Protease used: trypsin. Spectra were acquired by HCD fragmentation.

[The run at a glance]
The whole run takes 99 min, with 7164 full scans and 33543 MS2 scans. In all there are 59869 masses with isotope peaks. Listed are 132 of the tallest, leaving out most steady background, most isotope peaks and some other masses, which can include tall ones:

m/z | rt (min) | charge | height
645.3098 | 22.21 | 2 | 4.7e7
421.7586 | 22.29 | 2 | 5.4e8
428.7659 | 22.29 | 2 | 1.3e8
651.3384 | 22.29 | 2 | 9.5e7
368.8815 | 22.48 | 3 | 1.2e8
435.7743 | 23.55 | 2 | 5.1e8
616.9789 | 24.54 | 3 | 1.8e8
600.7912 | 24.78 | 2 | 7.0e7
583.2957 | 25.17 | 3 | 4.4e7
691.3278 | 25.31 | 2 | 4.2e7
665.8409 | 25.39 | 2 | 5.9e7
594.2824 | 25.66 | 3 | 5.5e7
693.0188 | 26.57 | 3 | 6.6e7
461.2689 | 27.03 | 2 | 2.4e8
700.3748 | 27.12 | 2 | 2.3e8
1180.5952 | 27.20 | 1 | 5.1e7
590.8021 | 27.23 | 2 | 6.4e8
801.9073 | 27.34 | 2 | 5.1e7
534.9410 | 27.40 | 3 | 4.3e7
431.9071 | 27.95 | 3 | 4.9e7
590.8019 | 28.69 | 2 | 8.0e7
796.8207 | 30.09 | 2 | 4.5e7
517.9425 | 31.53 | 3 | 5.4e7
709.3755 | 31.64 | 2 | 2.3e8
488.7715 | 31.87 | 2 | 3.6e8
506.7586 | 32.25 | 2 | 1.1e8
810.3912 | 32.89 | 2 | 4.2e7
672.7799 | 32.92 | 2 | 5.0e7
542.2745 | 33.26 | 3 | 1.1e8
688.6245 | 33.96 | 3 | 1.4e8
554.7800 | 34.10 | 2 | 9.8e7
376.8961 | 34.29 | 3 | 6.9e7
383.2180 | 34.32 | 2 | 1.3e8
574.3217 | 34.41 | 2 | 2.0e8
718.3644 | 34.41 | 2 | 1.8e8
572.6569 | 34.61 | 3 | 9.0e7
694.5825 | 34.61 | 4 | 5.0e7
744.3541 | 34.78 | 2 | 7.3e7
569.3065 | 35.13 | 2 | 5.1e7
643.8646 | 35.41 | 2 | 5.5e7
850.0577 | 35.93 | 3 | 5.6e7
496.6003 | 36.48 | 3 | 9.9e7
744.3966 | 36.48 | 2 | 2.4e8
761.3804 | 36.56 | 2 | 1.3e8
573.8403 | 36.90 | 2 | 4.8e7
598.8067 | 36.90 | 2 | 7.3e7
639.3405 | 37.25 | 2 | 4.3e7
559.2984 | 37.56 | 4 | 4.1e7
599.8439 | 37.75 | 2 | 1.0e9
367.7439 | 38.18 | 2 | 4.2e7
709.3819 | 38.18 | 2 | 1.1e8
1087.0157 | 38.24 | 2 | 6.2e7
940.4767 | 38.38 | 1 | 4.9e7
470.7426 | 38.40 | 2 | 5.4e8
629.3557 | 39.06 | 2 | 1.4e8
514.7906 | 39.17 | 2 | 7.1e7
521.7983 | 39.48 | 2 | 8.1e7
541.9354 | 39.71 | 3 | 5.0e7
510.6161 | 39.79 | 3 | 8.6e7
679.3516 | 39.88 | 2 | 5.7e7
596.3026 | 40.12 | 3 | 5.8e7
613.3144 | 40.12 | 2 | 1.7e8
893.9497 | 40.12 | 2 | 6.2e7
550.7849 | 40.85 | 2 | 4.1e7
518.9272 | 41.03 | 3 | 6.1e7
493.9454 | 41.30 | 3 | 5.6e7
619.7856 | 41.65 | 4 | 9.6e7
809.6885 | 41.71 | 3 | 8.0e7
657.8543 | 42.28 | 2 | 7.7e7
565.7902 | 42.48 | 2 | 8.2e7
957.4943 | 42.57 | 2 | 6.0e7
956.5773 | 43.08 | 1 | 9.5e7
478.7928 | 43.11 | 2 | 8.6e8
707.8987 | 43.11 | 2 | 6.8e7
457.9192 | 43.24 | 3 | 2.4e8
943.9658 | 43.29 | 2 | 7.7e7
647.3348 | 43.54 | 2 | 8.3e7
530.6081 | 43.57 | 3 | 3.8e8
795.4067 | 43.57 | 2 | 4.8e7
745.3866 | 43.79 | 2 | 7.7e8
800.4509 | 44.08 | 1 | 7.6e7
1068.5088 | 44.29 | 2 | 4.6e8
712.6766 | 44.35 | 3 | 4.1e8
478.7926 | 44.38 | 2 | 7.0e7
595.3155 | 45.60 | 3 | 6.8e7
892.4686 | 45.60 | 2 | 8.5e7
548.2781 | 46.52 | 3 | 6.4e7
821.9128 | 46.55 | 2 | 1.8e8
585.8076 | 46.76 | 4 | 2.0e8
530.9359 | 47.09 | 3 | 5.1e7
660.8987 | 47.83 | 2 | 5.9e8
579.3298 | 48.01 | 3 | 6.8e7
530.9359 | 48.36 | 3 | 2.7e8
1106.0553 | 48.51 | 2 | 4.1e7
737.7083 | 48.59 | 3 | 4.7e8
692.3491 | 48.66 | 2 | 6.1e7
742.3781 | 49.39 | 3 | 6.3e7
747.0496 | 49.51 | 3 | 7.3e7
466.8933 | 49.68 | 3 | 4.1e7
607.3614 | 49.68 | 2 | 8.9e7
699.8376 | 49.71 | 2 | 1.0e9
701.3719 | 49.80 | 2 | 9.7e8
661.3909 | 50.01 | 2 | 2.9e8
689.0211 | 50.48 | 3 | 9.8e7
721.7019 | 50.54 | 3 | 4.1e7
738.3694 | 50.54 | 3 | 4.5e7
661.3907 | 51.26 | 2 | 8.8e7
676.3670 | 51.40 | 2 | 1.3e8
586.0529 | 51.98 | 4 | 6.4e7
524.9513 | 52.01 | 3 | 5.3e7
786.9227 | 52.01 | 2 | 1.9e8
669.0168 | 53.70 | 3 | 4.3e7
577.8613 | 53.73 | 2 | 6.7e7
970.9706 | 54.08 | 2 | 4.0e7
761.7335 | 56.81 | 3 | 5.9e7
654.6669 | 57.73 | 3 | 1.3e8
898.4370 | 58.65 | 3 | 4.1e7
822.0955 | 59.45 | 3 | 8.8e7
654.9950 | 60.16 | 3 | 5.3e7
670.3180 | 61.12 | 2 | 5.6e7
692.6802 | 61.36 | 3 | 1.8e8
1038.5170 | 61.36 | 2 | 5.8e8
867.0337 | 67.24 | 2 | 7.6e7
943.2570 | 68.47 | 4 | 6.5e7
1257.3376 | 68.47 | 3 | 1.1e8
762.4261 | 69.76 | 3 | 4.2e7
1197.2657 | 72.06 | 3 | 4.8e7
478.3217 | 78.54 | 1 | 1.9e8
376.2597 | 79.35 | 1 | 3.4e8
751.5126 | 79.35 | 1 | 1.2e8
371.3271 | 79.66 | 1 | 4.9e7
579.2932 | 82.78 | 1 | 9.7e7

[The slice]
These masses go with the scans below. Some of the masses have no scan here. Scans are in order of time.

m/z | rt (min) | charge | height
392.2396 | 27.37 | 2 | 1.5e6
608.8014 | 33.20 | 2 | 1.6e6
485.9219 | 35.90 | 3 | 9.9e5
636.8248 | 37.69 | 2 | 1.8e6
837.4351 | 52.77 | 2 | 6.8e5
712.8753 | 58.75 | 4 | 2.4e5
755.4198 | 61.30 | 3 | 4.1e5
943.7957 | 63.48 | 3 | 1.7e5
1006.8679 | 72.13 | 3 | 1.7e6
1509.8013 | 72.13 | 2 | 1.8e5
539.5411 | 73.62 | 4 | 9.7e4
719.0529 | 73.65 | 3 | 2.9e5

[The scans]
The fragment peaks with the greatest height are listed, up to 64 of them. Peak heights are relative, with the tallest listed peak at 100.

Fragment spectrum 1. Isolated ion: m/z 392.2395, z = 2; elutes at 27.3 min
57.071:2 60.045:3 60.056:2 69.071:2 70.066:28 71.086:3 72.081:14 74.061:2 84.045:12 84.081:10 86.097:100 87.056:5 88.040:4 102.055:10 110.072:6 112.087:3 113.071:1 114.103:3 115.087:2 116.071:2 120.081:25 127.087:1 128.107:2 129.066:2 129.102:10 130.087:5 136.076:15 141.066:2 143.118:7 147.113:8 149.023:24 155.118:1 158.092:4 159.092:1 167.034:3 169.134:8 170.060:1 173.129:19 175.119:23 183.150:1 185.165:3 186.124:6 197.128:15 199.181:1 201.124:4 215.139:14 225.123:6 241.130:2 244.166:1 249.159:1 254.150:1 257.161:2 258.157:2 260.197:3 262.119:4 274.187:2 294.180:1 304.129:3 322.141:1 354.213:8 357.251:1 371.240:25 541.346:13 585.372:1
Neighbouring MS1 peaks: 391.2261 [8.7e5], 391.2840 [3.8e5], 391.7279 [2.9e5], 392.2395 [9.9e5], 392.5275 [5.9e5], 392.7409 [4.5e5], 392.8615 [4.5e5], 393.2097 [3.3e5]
Best match: ELGLPVR
How sure: very likely
Fragment ions:
70.066	Imm-P
72.081	Imm-V
84.045	Imm-E-18
86.097	Imm-L/I
102.055	a1
112.087	Imm-R-17
158.092	y1-17
169.134	int(PV-28)
175.119	y1
197.128	int(PV)
215.139	a2
225.123	b2-18
257.161	y2-17
274.187	y2
354.213	y3-17
371.240	y3
541.346	y5

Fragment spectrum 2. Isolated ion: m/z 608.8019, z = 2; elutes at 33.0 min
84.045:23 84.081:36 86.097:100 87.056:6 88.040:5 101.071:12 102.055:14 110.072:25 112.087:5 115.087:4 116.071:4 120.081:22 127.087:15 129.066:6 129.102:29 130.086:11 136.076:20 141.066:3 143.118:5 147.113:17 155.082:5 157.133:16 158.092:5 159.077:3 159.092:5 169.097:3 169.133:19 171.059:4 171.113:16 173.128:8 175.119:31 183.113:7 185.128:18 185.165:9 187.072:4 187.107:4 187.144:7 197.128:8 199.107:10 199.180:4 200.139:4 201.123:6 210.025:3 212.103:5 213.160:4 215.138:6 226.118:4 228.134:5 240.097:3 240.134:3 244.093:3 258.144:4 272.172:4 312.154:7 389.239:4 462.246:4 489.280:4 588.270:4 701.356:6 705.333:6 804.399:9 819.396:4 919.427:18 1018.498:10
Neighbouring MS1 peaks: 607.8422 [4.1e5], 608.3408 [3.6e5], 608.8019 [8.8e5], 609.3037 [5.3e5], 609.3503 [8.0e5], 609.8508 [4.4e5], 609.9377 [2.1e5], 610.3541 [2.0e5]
Best match: TPVDVNEWTR
How sure: near certain
Fragment ions:
84.045	Imm-E-18
87.056	Imm-N
88.040	Imm-D
102.055	Imm-E
112.087	Imm-R-17
158.092	y1-17
159.092	Imm-W
171.113	a2
175.119	y1
199.107	b2
462.246	y3
705.333	y5
804.399	y6
919.427	y7
1018.498	y8

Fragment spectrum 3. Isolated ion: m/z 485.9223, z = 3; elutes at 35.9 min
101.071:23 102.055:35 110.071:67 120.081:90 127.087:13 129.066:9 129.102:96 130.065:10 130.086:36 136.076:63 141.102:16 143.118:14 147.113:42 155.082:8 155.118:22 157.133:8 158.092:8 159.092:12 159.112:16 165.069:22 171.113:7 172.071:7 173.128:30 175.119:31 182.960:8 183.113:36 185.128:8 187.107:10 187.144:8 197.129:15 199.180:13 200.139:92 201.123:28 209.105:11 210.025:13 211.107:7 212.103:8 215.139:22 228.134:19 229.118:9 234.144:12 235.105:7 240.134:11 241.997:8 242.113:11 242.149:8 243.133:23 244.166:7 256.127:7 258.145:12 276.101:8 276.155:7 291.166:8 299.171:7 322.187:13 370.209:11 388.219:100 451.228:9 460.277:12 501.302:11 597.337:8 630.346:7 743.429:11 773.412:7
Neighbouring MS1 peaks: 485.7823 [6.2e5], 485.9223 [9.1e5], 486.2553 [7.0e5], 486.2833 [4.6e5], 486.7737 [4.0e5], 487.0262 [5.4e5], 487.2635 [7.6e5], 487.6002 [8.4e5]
Best match: M(ox)QLEVELHALEK
How sure: very likely
Fragment ions:
101.071	Imm-Q
102.055	Imm-E
110.071	Imm-H
129.102	y1-18
130.086	y1-17
147.113	y1
212.103	b2-64
258.145	y2-18
276.101	b2
276.155	y2
299.171	y5^2
460.277	y4
597.337	y5

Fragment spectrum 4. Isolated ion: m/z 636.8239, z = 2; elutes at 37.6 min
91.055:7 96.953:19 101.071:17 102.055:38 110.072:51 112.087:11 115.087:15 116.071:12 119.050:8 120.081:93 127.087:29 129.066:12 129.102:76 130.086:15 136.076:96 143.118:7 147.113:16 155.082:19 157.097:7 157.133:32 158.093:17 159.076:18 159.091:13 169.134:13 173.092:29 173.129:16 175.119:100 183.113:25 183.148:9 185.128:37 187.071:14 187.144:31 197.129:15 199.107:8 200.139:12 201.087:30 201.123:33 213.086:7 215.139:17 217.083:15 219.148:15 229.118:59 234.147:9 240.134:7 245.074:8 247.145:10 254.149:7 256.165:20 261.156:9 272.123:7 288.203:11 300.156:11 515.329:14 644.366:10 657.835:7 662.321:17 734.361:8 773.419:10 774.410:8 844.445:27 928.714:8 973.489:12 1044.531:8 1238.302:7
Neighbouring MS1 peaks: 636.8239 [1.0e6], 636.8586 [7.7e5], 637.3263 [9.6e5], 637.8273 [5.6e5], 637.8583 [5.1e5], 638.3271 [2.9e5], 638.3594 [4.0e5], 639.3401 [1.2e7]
Best match: LDAEAEENLLR
How sure: near certain
Fragment ions:
102.055	Imm-E
112.087	Imm-R-17
158.093	y1-17
175.119	y1
201.123	a2
229.118	b2
272.123	int(AEA)
288.203	y2
300.156	b3
515.329	y4
644.366	y5
773.419	y6
844.445	y7
973.489	y8
1044.531	y9

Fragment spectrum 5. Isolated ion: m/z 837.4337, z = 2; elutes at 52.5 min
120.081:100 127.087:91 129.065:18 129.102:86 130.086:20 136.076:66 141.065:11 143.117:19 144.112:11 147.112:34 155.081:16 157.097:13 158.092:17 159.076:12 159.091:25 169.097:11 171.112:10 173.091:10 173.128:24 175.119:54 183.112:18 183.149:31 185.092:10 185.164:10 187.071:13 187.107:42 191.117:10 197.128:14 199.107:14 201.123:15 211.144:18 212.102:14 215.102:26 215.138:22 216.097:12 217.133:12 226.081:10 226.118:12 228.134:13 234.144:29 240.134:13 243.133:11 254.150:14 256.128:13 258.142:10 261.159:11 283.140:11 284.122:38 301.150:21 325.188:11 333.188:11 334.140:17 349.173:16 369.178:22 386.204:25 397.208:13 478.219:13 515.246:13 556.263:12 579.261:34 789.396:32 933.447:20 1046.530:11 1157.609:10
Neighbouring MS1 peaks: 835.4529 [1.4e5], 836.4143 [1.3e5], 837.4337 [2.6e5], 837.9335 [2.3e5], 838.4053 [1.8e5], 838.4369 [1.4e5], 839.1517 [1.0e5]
Best match: DVK(carb)ELLGSPITEDSK
How sure: very likely
Fragment ions:
129.102	y1-18
130.086	y1-17
147.112	y1
187.107	a2
215.102	b2
234.144	y2
240.134	int(LGS-18)
258.142	int(LGS)
349.173	y3
369.178	b3-17
386.204	b3
478.219	y4
515.246	b4
556.263	int(PITED)
579.261	y5
789.396	y7
933.447	y9
1046.530	y10

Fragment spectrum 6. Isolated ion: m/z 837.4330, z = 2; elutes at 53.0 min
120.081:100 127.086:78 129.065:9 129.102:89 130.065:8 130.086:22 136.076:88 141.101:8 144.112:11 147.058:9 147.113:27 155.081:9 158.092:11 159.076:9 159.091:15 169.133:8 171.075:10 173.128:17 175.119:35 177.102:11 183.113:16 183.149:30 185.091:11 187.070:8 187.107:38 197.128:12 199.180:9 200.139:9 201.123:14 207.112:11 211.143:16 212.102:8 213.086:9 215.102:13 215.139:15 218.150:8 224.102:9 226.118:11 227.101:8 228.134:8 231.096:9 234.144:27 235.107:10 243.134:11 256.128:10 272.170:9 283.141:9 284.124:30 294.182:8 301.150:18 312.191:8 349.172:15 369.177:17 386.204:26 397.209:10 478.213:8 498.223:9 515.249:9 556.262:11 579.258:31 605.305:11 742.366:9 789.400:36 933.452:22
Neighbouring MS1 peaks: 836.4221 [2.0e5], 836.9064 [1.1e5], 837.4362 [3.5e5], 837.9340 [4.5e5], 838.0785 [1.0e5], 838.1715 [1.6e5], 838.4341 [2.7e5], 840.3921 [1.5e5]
Same precursor as scan 5 and at about the same time. The peaks in common include that scan's b4, y1, y2, y3, y4, y5, y7 and y9.
Best match: DVK(carb)ELLGSPITEDSK
How sure: very likely
Fragment ions:
129.102	y1-18
130.086	y1-17
147.113	y1
187.107	a2
215.102	b2
234.144	y2
294.182	int(PIT-18)
312.191	int(PIT)
349.172	y3
369.177	b3-17
386.204	b3
478.213	y4
498.223	b4-17
515.249	b4
556.262	int(PITED)
579.258	y5
789.400	y7
933.452	y9

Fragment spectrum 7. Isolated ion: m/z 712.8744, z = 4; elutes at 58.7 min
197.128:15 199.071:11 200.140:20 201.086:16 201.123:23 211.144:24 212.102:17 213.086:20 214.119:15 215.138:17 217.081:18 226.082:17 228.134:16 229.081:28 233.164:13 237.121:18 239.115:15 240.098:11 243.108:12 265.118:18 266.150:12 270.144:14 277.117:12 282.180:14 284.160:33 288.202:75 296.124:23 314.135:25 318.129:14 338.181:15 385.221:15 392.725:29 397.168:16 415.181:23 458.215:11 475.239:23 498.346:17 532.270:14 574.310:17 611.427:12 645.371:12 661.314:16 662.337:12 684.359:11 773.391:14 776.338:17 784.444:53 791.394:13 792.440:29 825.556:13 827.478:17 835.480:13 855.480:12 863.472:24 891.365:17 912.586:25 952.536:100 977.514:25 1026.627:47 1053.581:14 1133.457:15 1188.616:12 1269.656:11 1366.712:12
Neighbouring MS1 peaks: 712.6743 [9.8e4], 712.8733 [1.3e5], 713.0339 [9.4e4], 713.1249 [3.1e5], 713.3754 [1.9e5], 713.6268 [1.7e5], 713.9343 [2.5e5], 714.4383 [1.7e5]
Best match: IDRIFFANQTYLPSETPAPLVHYR
How sure: near certain
Fragment ions:
201.123	a2
266.150	int(PAP)
270.144	int(TPA)
282.180	int(APL)
296.124	int(PSE-18)
314.135	int(PSE)
318.129	int(SET)
338.181	y2
385.221	b3
392.725	y6^2
415.181	int(PSET)
458.215	y3-17
475.239	y3
574.310	y4
645.371	b5
784.444	y6
792.440	b6
835.480	a7
855.480	y7
863.472	b7
952.536	y8
977.514	b8
1053.581	y9
1188.616	b10-18
1269.656	y11
1366.712	y12

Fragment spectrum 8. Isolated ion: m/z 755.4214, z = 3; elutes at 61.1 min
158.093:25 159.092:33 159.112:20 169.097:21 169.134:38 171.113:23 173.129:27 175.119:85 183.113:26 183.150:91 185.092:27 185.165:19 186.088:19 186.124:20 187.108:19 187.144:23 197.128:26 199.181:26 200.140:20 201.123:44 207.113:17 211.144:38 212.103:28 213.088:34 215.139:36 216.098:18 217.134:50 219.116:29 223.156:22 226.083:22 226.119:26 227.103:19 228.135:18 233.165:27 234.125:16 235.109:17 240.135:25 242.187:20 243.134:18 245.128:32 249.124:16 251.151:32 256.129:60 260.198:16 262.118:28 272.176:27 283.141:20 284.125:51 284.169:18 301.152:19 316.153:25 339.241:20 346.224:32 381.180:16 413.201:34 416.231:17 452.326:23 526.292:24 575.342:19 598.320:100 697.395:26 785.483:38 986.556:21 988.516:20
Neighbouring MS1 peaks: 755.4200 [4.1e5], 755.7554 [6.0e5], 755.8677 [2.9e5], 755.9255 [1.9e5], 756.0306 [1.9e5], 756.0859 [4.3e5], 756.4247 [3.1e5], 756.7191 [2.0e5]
Best match: K(carb)EPIKLPDSVQNSPISDLLK
How sure: long shot
Next best: (carb)-KEPIKLPDSVQNSPISDLLK, long shot
Fragment ions, assuming the first:
187.144	y3^2
242.187	y2-18
260.198	y2
283.141	b2-18
284.125	b2-17
301.152	b2
381.180	b3-17
526.292	b9^2
575.342	y5
785.483	y7
986.556	y9

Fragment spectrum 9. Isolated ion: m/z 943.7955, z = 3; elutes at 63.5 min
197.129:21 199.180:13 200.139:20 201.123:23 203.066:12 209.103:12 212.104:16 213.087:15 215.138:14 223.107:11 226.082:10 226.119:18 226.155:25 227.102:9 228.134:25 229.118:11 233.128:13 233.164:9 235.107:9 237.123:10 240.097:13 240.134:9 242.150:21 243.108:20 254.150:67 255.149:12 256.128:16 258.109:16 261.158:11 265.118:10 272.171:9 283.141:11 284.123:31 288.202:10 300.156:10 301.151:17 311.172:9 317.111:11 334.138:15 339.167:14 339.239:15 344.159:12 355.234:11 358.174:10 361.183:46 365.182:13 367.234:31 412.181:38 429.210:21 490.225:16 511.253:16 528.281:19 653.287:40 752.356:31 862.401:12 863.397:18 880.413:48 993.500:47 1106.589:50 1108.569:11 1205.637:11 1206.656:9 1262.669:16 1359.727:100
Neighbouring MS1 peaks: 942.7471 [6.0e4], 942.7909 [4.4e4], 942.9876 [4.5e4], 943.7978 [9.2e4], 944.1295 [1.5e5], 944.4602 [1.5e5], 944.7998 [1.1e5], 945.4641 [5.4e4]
Best match: K(carb)EQVFSTYSDNQPGVLIQVYEGER
How sure: likely
Next best: (carb)-KEQVFSTYSDNQPGVLIQVYEGER, long shot
Fragment ions, assuming the first:
200.139	int(QV-28)
203.066	int(SD)
226.119	int(QP)
228.134	int(QV)
235.107	int(FS)
237.123	int(TY-28)
240.097	int(EQ-18)
242.150	int(IQ)
243.108	int(NQ)
254.150	int(PGV)
256.128	b4-17^2
258.109	int(EQ)
265.118	int(TY)
283.141	b2-18
284.123	b2-17
301.151	b2
317.111	int(SDN)
344.159	y3-17
355.234	int(LIQ)
361.183	y3
367.234	int(PGVL)
412.181	b3-17
429.210	b3
490.225	y4
511.253	b4-17
528.281	b4
653.287	y5
752.356	y6
862.401	b15^2
863.397	y7-17
880.413	y7
993.500	y8
1106.589	y9
1205.637	y10
1262.669	y11
1359.727	y12

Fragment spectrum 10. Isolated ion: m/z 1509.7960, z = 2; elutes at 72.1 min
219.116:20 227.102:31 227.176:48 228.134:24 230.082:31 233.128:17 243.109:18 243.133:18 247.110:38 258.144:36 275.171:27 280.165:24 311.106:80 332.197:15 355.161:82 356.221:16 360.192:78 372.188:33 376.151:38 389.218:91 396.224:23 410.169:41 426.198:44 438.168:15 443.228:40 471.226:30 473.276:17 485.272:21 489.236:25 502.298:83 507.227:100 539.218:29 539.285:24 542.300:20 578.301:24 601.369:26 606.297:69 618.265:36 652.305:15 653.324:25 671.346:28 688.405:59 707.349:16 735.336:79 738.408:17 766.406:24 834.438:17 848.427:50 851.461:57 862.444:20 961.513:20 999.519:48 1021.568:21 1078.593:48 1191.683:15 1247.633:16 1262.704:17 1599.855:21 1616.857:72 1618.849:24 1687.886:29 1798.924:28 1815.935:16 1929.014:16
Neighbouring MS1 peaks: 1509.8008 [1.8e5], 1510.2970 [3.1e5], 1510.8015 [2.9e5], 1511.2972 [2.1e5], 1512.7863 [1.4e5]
Best match: LLEPVYM(ox)VEIQAPEQALGGIYSVLNQK
How sure: near certain
Fragment ions:
227.176	b2
228.134	int(LGG)
258.144	y2-17
275.171	y2
355.161	int(PEQ)
356.221	b3
360.192	int(PVY)
372.188	y3-17
376.151	int(M(ox)VE)
389.218	y3
426.198	int(QAPE)
485.272	y4-17
489.236	int(EPVY)
502.298	y4
507.227	int(PVYM(ox))
539.218	int(YM(ox)VE)
539.285	int(PEQAL)
601.369	y5
606.297	int(PVYM(ox)V)
688.405	y6
735.336	int(PVYM(ox)VE)
834.438	y7-17
851.461	y7
862.444	b7
961.513	b8
1021.568	y9
1078.593	y10
1191.683	y11
1262.704	y12
1599.855	y15-17
1616.857	y15
1687.886	y16
1798.924	y17-17
1815.935	y17
1929.014	y18

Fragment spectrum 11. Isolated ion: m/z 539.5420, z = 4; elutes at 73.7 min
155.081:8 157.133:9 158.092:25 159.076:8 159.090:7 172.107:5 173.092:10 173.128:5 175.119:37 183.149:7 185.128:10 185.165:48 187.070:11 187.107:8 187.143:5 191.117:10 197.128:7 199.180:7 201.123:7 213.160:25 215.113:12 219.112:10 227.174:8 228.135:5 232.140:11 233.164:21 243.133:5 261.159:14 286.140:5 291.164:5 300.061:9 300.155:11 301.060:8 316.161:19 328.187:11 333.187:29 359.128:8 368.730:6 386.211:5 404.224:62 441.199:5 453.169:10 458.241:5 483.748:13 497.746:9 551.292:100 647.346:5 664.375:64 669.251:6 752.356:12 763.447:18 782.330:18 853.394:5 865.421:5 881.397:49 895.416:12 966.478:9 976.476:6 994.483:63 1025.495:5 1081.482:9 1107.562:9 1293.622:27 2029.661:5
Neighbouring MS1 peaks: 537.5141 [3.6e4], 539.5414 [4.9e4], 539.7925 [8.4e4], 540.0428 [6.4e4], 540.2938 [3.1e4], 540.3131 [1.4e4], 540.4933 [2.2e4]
Best match: VITDHGEELIADVVLFATGR
How sure: near certain
Fragment ions:
155.081	int(AT-18)
157.133	int(IA-28)
158.092	y1-17
159.076	int(TG)
173.092	int(AT)
175.119	y1
185.128	int(IA)
185.165	a2
187.070	int(GE)
191.117	int(FA-28)
199.180	int(LI-28)
213.160	b2
215.113	y2-17
219.112	int(FA)
227.174	int(LI)
232.140	y2
233.164	int(LF-28)
243.133	int(EL)
261.159	int(LF)
286.140	int(ADV)
300.155	int(IAD)
316.161	y3-17
333.187	y3
386.211	y4-18
404.224	y4
441.199	b8^2
453.169	int(HGEE)
497.746	b9^2
551.292	y5
647.346	y6-17
664.375	y6
752.356	b7
763.447	y7
881.397	b8
976.476	b9-18
994.483	b9
1107.562	b10
1293.622	b12

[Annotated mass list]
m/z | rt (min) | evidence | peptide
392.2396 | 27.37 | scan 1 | ELGLPVR
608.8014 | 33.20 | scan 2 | TPVDVNEWTR
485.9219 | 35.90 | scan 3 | M(ox)QLEVELHALEK
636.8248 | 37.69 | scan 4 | LDAEAEENLLR
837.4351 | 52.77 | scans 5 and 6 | DVK(carb)ELLGSPITEDSK
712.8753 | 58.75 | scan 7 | IDRIFFANQTYLPSETPAPLVHYR
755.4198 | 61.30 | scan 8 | K(carb)EPIKLPDSVQNSPISDLLK (only a guess)
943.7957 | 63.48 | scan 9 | K(carb)EQVFSTYSDNQPGVLIQVYEGER (site uncertain)
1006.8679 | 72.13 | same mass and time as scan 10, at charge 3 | LLEPVYM(ox)VEIQAPEQALGGIYSVLNQK
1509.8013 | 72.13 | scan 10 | LLEPVYM(ox)VEIQAPEQALGGIYSVLNQK
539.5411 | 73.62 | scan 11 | VITDHGEELIADVVLFATGR
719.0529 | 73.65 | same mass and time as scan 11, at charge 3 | VITDHGEELIADVVLFATGR